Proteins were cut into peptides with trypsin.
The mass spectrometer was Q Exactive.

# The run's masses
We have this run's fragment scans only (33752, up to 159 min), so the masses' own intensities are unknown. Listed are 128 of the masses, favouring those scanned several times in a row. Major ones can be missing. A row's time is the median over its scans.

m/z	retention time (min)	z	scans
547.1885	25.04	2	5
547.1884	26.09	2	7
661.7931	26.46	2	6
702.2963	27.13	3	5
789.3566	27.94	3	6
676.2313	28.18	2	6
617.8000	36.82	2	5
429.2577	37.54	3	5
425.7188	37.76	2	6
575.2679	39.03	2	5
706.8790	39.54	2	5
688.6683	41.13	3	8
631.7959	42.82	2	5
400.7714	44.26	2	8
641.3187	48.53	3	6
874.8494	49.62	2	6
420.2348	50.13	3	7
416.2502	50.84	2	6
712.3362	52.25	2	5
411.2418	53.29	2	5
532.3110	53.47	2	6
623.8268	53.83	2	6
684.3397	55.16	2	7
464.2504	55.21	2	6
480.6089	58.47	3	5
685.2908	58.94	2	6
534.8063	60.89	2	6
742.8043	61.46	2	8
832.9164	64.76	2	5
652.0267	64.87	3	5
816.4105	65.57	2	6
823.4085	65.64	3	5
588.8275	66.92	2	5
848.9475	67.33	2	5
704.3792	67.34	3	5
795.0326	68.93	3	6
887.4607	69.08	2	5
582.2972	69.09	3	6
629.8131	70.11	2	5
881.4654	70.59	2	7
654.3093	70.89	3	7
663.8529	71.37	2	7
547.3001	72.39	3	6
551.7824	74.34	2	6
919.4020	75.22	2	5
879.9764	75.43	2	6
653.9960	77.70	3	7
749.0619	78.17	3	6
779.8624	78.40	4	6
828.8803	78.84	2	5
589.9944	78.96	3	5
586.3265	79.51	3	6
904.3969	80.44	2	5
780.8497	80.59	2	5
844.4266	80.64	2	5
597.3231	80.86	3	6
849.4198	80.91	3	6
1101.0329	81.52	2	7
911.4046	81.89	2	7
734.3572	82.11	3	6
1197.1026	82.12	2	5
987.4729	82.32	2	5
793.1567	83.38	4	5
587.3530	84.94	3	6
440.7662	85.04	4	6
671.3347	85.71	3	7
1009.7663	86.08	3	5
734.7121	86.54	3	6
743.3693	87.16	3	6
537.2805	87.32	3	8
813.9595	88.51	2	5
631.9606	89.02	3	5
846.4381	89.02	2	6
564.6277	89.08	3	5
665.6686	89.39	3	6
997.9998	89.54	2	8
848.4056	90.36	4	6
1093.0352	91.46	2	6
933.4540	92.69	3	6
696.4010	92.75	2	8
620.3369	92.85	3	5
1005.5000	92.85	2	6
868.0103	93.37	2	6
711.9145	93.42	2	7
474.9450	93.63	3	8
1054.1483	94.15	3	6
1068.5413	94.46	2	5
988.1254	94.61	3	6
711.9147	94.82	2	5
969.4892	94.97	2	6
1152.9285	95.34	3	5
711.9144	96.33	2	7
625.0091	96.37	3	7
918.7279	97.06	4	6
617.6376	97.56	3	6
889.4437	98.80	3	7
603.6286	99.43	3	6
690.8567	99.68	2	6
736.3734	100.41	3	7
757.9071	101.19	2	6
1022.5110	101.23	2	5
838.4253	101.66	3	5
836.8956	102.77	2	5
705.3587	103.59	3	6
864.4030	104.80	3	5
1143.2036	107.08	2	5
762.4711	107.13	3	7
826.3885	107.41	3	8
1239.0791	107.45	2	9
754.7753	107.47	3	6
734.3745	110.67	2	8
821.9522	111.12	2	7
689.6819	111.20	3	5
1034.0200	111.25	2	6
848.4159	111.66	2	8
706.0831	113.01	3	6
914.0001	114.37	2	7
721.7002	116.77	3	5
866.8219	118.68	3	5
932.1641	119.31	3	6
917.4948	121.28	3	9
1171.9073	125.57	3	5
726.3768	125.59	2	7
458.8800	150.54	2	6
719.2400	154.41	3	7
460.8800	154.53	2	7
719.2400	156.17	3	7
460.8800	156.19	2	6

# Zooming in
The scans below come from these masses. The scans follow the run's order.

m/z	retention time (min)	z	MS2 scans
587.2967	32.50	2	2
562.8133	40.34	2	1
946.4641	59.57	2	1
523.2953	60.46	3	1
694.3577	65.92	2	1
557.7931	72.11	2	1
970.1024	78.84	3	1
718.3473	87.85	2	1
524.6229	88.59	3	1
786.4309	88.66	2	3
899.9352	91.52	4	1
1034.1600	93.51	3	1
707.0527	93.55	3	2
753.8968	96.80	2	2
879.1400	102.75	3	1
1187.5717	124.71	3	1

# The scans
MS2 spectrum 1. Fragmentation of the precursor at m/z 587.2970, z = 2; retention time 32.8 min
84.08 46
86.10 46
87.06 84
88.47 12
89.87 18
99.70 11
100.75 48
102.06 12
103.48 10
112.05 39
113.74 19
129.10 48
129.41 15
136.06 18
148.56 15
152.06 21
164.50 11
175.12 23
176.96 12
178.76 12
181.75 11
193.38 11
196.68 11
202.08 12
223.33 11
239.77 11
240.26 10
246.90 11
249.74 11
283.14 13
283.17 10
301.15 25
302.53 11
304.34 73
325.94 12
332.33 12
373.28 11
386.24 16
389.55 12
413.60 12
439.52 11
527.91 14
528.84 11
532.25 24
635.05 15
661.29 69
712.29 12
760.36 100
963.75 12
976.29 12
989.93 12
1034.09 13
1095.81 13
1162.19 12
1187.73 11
Best match: VSNLVENNER (very likely, 90%)
Matched peaks: 760.36 (y6) | 87.06 (N immonium) | 661.29 (y5) | 86.10 (L/I immonium) | 301.15 (b3) | 532.25 (y4) | 175.12 (y1) | 283.14 (b3-H2O) | 102.06 (E immonium)

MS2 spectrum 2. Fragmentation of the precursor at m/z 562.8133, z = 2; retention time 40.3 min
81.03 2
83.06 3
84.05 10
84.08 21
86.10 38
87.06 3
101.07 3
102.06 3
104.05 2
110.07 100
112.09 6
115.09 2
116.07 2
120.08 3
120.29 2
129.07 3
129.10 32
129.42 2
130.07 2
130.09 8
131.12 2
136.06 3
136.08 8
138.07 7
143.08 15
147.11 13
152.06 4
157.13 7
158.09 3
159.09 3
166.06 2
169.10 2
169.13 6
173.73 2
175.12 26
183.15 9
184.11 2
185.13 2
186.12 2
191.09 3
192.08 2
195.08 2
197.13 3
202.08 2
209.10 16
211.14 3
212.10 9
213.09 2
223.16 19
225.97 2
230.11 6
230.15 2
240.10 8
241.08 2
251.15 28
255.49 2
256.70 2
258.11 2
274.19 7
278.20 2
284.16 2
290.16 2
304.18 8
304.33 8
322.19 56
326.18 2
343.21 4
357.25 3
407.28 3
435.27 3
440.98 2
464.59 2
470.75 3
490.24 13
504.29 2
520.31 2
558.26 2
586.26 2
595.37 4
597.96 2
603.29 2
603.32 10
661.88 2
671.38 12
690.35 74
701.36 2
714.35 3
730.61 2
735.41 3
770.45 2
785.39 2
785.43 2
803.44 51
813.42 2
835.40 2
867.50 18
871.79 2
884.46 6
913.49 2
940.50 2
Best match: LAHLSLSNNR (very likely, 90%)
Matched peaks: 110.07 (H immonium) | 690.35 (y6) | 322.19 (b3) | 803.44 (y7) | 86.10 (L/I immonium) | 251.15 (int(HL)) | 175.12 (y1) | 223.16 (int(HL-CO)) | 209.10 (int(AH)) | 490.24 (y4) | 603.32 (y5) | 304.18 (b3-H2O) | 157.13 (a2) | 112.09 (R-NH3 immonium) | 435.27 (b4) | 158.09 (y1-NH3) | 407.28 (a4) | 470.75 (y8(2+)) | 87.06 (N immonium) | 940.50 (y8) | 185.13 (b2) | 785.43 (y7-H2O) | 504.29 (b5-H2O) | 202.08 (int(SN))

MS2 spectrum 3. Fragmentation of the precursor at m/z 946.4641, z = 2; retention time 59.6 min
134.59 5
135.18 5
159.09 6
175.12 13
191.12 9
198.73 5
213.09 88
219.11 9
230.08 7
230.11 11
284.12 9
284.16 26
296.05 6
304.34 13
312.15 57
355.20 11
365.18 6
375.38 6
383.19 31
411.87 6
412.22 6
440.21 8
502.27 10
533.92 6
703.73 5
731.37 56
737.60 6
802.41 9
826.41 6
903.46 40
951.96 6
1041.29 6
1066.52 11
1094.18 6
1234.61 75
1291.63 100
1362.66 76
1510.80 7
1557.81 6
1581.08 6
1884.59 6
Best match: FAPDVAGPAYTAPVGSSER (near certain, 99%)
Matched peaks: 1291.63 (y13) | 213.09 (int(PD)) | 1362.66 (y14) | 1234.61 (y12) | 312.15 (int(PDV)) | 731.37 (y7) | 903.46 (y9) | 383.19 (int(APDV)) | 175.12 (y1) | 1066.52 (y10) | 191.12 (a2) | 284.12 (int(APD)) | 802.41 (y8) | 219.11 (b2) | 440.21 (int(PDVAG)) | 826.41 (b9)

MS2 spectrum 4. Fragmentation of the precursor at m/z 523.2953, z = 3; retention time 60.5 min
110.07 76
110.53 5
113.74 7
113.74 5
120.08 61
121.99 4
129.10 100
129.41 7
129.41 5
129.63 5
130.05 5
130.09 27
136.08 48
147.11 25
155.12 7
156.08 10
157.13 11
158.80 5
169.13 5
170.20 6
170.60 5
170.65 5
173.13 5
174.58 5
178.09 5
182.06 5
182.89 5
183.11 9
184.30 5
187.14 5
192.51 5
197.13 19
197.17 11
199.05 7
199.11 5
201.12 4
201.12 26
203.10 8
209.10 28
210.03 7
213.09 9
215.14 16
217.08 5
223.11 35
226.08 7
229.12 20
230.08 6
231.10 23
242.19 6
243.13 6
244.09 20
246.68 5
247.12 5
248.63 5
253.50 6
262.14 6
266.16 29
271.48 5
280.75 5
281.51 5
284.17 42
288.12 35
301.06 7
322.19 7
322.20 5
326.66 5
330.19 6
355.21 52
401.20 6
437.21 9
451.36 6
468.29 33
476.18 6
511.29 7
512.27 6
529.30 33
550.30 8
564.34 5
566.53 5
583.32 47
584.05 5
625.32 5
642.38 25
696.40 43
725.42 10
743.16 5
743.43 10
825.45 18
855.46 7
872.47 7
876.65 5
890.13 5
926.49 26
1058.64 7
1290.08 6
Best match: KLSEALTELDIAHK (near certain, 99%)
Matched peaks: 129.10 (y1-H2O) | 110.07 (H immonium) | 355.21 (y3) | 583.32 (y5) | 696.40 (y6) | 284.17 (y2) | 288.12 (int(SEA)) | 468.29 (y4) | 529.30 (b5) | 266.16 (y2-H2O) | 130.09 (y1-NH3) | 926.49 (y8) | 147.11 (y1) | 642.38 (b6) | 825.45 (y7) | 725.42 (b7-H2O) | 743.43 (b7) | 437.21 (int(DIAH)) | 322.19 (int(IAH)) | 511.29 (b5-H2O) | 872.47 (b8) | 401.20 (int(LSEA)) | 512.27 (b5-NH3) | 242.19 (b2)

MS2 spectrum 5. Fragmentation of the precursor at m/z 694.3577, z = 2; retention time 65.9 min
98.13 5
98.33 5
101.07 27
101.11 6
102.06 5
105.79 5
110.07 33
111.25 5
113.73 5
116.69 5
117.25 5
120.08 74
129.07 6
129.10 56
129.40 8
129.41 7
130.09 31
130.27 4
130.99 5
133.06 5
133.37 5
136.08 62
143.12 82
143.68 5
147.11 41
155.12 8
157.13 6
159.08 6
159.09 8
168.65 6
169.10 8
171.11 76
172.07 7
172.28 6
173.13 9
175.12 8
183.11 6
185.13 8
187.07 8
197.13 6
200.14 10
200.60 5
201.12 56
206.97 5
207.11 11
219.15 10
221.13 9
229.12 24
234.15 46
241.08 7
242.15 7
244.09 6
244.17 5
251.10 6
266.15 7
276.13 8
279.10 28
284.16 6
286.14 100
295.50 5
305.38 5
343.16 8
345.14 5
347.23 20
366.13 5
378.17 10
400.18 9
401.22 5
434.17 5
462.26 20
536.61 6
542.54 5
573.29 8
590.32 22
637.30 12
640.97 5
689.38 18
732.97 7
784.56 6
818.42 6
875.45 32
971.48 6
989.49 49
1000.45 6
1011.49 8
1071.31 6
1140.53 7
Best match: GLDINGEVQDLSK (near certain, 99%)
Matched peaks: 286.14 (b3) | 143.12 (a2) | 171.11 (b2) | 201.12 (int(LS)) | 129.10 (y1-H2O) | 989.49 (y9) | 234.15 (y2) | 147.11 (y1) | 875.45 (y8) | 130.09 (y1-NH3) | 101.07 (Q immonium) | 229.12 (int(LD)) | 590.32 (y5) | 347.23 (y3) | 462.26 (y4) | 689.38 (y6) | 400.18 (int(DING)) | 173.13 (int(LS-CO)) | 343.16 (int(DIN)) | 573.29 (y5-NH3) | 187.07 (int(GE)) | 172.07 (int(NG)) | 818.42 (y7) | 101.11 (K immonium) | 244.09 (int(QD)) | 159.08 (int(GE-CO)) | 183.11 (int(LS-H2O)) | 971.48 (y9-H2O) | 102.06 (E immonium)

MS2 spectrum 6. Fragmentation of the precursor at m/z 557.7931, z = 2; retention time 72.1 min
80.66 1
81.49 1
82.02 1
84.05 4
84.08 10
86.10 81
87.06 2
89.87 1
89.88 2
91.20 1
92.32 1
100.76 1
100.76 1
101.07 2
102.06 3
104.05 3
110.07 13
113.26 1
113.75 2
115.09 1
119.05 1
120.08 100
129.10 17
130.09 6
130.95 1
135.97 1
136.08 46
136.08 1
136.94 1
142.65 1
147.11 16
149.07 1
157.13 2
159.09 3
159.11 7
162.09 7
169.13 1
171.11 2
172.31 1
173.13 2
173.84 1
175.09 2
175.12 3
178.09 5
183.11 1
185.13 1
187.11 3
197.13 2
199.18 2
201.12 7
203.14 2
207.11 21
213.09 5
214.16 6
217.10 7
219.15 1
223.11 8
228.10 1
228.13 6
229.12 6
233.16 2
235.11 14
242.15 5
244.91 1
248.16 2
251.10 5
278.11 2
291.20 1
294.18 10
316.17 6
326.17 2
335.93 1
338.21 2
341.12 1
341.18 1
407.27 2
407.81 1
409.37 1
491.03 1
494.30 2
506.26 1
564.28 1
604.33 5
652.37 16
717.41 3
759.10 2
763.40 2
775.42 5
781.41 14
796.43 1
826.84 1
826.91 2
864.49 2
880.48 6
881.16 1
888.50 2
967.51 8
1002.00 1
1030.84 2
Best match: FSVEGTSLFK (near certain, 99%)
Matched peaks: 120.08 (F immonium) | 86.10 (L/I immonium) | 207.11 (a2) | 129.10 (y1-H2O) | 147.11 (y1) | 652.37 (y6) | 235.11 (b2) | 781.41 (y7) | 84.08 (K-NH3 immonium) | 294.18 (y2) | 967.51 (y9) | 217.10 (b2-H2O) | 201.12 (int(SL)) | 159.11 (int(SV-CO)) | 130.09 (y1-NH3) | 229.12 (int(VE)) | 880.48 (y8) | 316.17 (b3-H2O) | 84.05 (E-H2O immonium) | 102.06 (E immonium) | 187.11 (int(SV)) | 173.13 (int(SL-CO)) | 763.40 (y7-H2O) | 407.27 (y3) | 494.30 (y4) | 183.11 (int(SL-H2O))

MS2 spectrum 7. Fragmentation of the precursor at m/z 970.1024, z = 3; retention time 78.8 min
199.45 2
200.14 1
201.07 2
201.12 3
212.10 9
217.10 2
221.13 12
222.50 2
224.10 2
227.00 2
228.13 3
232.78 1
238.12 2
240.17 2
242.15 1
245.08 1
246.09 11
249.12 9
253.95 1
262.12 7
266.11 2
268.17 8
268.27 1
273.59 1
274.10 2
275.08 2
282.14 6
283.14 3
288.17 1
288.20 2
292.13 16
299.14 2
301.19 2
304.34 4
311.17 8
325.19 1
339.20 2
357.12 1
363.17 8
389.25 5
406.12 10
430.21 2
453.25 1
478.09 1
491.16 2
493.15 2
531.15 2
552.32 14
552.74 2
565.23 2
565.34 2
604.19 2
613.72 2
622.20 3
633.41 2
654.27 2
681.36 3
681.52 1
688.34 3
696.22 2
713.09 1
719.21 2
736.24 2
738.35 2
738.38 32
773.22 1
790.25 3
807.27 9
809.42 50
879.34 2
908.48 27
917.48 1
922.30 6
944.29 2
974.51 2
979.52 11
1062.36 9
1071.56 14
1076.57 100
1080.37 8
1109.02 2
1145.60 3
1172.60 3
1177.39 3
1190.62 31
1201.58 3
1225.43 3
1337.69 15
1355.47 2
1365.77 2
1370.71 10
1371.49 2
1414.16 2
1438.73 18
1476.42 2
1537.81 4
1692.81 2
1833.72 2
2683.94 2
Best match: MNC(cam)SENADGTYQVTFNPAVAGEYTIR (near certain, 99%)
Matched peaks: 1076.57 (y10) | 809.42 (y7) | 738.38 (y6) | 1190.62 (y11) | 908.48 (y8) | 1438.73 (y13) | 292.13 (int(YQ)) | 1337.69 (y12) | 552.32 (y4) | 221.13 (int(TF-CO)) | 979.52 (y9) | 246.09 (b2) | 406.12 (b3) | 212.10 (int(NP)) | 1062.36 (b10-H2O) | 807.27 (b7) | 249.12 (int(TF)) | 363.17 (int(TFN)) | 268.17 (int(PAV)) | 1080.37 (b10) | 262.12 (int(FN)) | 922.30 (b8) | 389.25 (y3) | 1537.81 (y14) | 622.20 (b5) | 228.13 (int(QV)) | 201.12 (int(VT)) | 1225.43 (b11-H2O) | 1172.60 (y11-H2O) | 283.14 (int(NPA)) | 790.25 (b7-NH3) | 681.36 (y5) | 491.16 (int(NC(cam)SE)) | 339.20 (int(PAVA)) | 736.24 (b6) | 275.08 (int(NC(cam))) | 1371.49 (b12) | 604.19 (b5-H2O) | 274.10 (int(DGT)) | 493.15 (b4) | 288.20 (y2) | 719.21 (b6-NH3) | 430.21 (int(FNPA)) | 200.14 (int(QV-CO)) | 242.15 (int(AVA))

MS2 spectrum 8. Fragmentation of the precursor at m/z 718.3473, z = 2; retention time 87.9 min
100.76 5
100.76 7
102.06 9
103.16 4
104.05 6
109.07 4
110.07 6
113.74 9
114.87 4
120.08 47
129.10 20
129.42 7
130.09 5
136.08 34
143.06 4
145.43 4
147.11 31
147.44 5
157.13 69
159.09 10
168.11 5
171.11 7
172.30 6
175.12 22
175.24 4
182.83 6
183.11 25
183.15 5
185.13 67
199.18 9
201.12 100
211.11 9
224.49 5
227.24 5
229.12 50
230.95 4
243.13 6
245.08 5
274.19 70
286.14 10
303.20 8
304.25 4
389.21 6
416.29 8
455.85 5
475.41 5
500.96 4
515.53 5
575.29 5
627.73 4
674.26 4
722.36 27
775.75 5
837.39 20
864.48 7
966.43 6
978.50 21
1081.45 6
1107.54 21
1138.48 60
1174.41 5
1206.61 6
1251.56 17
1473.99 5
Best match: ALLGDEDFWDVR (near certain, 99%)
Matched peaks: 274.19 (y2) | 157.13 (a2) | 185.13 (b2) | 1138.48 (y9) | 120.08 (F immonium) | 722.36 (y5) | 175.12 (y1) | 837.39 (y6) | 1251.56 (y10) | 159.09 (W immonium) | 286.14 (int(LGD)) | 102.06 (E immonium) | 171.11 (int(LG)) | 1081.45 (y8) | 389.21 (y3) | 966.43 (y7) | 245.08 (int(DE)) | 575.29 (y4)
Probable co-eluting peptide: EVVEDWNFLGVK [z=2] - 147.11 (y1) | 229.12 (b2) | 303.20 (y3) | 416.29 (y4) | 978.50 (y8) | 1107.54 (y9) | 1206.61 (y10)

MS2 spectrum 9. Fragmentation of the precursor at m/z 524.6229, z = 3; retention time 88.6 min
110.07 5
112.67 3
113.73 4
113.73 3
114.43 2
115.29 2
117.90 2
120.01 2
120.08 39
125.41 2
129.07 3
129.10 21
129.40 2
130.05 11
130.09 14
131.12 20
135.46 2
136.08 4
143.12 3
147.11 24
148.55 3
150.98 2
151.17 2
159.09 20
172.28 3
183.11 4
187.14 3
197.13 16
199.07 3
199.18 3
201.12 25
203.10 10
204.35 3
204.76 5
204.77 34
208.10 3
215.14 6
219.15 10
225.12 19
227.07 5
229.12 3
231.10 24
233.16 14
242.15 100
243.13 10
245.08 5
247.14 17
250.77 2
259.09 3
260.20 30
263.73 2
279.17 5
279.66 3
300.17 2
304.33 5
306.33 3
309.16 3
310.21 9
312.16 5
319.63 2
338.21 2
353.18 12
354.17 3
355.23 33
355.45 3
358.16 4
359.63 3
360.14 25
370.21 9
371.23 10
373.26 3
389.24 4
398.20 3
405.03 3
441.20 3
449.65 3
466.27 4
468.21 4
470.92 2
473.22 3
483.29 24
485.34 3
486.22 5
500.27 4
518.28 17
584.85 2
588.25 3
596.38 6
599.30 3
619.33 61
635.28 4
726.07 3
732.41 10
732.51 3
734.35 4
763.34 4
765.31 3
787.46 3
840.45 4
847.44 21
Best match: LQIQLEDITEELK (near certain, 99%)
Matched peaks: 242.15 (b2) | 619.33 (y5) | 355.23 (b3) | 260.20 (y2) | 360.14 (int(TEE)) | 201.12 (int(DI-CO)) | 231.10 (int(TE)) | 147.11 (y1) | 483.29 (b4) | 129.10 (y1-H2O) | 847.44 (y7) | 225.12 (b2-NH3) | 518.28 (y4) | 197.13 (int(IT-H2O)) | 130.09 (y1-NH3) | 371.23 (y3-H2O) | 732.41 (y6) | 203.10 (int(TE-CO)) | 243.13 (int(LE)) | 370.21 (int(QIQ)) | 215.14 (int(IT)) | 596.38 (b5) | 245.08 (int(ED)) | 227.07 (int(ED-H2O)) | 486.22 (int(QLED)) | 389.24 (y3) | 466.27 (b4-NH3) | 500.27 (y4-H2O) | 358.16 (int(LED)) | 840.45 (b7) | 259.09 (int(EE)) | 473.22 (int(ITEE)) | 187.14 (int(IT-CO)) | 229.12 (int(DI)) | 338.21 (b3-NH3)

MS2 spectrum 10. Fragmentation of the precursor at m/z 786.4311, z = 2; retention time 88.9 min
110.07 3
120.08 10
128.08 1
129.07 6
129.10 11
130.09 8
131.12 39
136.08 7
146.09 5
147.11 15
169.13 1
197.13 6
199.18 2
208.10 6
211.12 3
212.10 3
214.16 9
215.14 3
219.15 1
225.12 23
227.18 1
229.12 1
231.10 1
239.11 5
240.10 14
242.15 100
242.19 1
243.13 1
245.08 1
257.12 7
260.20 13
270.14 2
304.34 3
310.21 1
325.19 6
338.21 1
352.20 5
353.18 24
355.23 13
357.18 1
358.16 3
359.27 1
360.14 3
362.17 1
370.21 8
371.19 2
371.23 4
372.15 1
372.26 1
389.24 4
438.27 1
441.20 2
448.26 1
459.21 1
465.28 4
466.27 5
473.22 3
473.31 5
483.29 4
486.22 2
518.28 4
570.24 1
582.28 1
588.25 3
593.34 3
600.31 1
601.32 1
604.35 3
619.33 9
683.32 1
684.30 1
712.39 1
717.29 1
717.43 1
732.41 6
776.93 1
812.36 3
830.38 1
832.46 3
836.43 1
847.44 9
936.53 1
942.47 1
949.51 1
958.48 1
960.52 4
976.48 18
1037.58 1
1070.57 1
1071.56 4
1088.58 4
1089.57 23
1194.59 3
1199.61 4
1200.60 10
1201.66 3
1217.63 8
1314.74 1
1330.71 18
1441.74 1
The same neutral mass as scan 9, in a different charge state and at about the same time. The peaks in common include scan 9's b4, y1, y2, y3, y4, y5, y6 and y7.
Best match: LQIQLEDITEELK (near certain, 99%)
Matched peaks: 242.15 (b2) | 353.18 (int(QLE-H2O)) | 225.12 (b2-NH3) | 1089.57 (y9) | 1330.71 (y11) | 976.48 (y8) | 147.11 (y1) | 355.23 (b3) | 260.20 (y2) | 129.10 (y1-H2O) | 1200.60 (y10-NH3) | 847.44 (y7) | 214.16 (a2) | 619.33 (y5) | 370.21 (int(QIQ)) | 1217.63 (y10) | 130.09 (y1-NH3) | 197.13 (int(IT-H2O)) | 732.41 (y6) | 466.27 (b4-NH3) | 1071.56 (y9-H2O) | 518.28 (y4) | 371.23 (y3-H2O) | 1199.61 (y10-H2O) | 483.29 (b4) | 389.24 (y3) | 465.28 (b4-H2O) | 215.14 (int(IT)) | 360.14 (int(TEE)) | 473.22 (int(ITEE)) | 358.16 (int(LED)) | 371.19 (int(QLE)) | 486.22 (int(QLED)) | 229.12 (int(DI)) | 243.13 (int(LE)) | 958.48 (y8-H2O) | 242.19 (y2-H2O) | 231.10 (int(TE)) | 1441.74 (y12-NH3) | 601.32 (y5-H2O) | 245.08 (int(ED)) | 338.21 (b3-NH3) | 600.31 (y10-H2O(2+)) | 459.21 (int(EDIT))

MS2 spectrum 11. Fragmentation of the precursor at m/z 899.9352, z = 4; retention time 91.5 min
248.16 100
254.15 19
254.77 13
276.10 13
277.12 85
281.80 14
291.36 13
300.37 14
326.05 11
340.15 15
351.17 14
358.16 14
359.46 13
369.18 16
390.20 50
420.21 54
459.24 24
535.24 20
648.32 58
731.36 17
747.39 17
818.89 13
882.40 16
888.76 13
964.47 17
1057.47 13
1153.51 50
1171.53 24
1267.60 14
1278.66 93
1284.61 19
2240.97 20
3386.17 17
Best match: EVEEKPSWADLVEEGEEDRLPPVSEVIDGDTK (very likely, 90%)
Matched peaks: 248.16 (y2) | 648.32 (y6) | 420.21 (y4) | 1153.51 (b10-H2O) | 1171.53 (b10) | 535.24 (y5) | 1284.61 (b11) | 747.39 (y7) | 340.15 (b3-H2O) | 358.16 (b3)

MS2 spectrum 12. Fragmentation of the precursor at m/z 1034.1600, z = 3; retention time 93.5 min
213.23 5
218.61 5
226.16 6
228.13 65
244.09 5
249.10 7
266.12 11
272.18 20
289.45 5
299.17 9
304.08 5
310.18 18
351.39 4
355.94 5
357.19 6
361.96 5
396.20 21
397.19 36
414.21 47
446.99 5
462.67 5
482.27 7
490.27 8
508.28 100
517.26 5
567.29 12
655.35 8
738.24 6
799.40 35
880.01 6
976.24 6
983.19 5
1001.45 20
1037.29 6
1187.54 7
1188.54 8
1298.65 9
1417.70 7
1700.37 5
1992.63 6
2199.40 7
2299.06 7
Best match: QVWIGLQYESGPKDFYWSDGSFPTYK selected as M+2 (very likely, 90%)
Matched peaks: 508.28 (y4) | 228.13 (b2) | 414.21 (b3) | 397.19 (b3-NH3) | 799.40 (y7) | 396.20 (b3-H2O) | 1001.45 (y9) | 310.18 (y2) | 567.29 (b5-NH3) | 299.17 (int(GLQ)) | 1188.54 (y10+i) | 655.35 (y5) | 490.27 (y4-H2O) | 1187.54 (y10) | 357.19 (int(WIG)) | 226.16 (int(PK))

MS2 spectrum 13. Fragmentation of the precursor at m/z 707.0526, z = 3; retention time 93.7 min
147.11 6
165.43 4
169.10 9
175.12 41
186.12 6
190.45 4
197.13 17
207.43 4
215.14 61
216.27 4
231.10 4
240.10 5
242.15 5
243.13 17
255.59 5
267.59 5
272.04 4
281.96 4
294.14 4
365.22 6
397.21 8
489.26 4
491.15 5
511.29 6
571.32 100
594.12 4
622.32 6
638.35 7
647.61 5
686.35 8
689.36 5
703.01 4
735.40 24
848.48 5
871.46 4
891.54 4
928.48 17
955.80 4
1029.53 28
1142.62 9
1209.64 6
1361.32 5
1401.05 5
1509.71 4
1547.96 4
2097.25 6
Best match: ELPPAVEQLLTGGKDPLADR (very likely, 90%)
Matched peaks: 571.32 (y5) | 215.14 (a2) | 175.12 (y1) | 1029.53 (y10) | 928.48 (y9) | 243.13 (b2) | 1142.62 (y11) | 169.10 (int(PA)) | 686.35 (y6) | 397.21 (int(PAVE)) | 638.35 (int(PAVEQL)) | 186.12 (int(GK)) | 622.32 (int(PPAVEQ)) | 365.22 (int(PPAV)) | 242.15 (int(QL)) | 871.46 (y8)

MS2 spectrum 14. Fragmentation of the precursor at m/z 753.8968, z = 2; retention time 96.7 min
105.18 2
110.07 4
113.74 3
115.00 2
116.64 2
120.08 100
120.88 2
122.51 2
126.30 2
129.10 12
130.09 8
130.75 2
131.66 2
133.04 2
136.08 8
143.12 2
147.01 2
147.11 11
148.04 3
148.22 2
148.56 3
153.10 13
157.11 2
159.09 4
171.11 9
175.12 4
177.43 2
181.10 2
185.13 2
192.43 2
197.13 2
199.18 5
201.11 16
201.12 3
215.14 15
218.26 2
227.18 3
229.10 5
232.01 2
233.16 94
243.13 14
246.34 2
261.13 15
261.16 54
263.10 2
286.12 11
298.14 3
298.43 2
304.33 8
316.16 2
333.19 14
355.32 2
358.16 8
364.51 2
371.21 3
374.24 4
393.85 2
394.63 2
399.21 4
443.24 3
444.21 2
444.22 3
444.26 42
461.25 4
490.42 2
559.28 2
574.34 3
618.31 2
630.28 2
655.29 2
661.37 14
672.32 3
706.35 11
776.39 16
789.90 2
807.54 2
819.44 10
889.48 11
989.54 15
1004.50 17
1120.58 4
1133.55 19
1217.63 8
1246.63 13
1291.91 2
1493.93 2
Best match: FLLEDIDSLQWK (near certain, 99%)
Matched peaks: 120.08 (F immonium) | 233.16 (a2) | 261.16 (b2) | 1133.55 (y9) | 1004.50 (y8) | 776.39 (y6) | 215.14 (int(LE-CO)) | 243.13 (int(LE)) | 661.37 (y5) | 333.19 (y2) | 1246.63 (y10) | 129.10 (y1-H2O) | 147.11 (y1) | 889.48 (y7) | 358.16 (int(LED)) | 130.09 (y1-NH3) | 199.18 (int(LL-CO)) | 159.09 (W immonium) | 374.24 (b3) | 461.25 (y3) | 201.12 (int(SL)) | 443.24 (y3-H2O) | 227.18 (int(LL)) | 574.34 (y4) | 444.22 (y3-NH3) | 316.16 (y2-NH3) | 444.21 (int(DSLQ)) | 618.31 (b5)

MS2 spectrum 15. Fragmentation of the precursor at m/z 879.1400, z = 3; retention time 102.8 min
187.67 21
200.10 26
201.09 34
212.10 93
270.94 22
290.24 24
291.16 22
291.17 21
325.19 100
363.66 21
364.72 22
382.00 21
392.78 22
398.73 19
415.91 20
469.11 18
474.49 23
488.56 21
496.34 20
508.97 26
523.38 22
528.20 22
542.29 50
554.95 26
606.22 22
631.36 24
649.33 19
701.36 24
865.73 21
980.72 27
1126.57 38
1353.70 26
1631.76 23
Best match: no peptide assigned

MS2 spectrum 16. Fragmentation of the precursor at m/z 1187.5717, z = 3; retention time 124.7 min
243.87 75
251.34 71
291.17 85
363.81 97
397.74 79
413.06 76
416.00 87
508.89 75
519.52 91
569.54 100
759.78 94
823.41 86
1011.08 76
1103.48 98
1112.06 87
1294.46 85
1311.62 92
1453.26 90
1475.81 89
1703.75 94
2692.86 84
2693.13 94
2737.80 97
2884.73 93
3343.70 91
Best match: no confident match

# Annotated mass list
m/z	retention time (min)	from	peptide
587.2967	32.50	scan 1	VSNLVENNER
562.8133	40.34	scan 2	LAHLSLSNNR
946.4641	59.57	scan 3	FAPDVAGPAYTAPVGSSER
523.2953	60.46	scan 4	KLSEALTELDIAHK
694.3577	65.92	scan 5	GLDINGEVQDLSK
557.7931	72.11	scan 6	FSVEGTSLFK
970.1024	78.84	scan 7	MNC(cam)SENADGTYQVTFNPAVAGEYTIR
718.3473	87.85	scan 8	ALLGDEDFWDVR
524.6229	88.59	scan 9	LQIQLEDITEELK
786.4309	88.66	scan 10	LQIQLEDITEELK
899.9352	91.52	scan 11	EVEEKPSWADLVEEGEEDRLPPVSEVIDGDTK
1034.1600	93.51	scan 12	QVWIGLQYESGPKDFYWSDGSFPTYK selected as M+2
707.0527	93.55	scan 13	ELPPAVEQLLTGGKDPLADR
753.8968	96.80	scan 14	FLLEDIDSLQWK
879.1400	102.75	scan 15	not assigned
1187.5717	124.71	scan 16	not assigned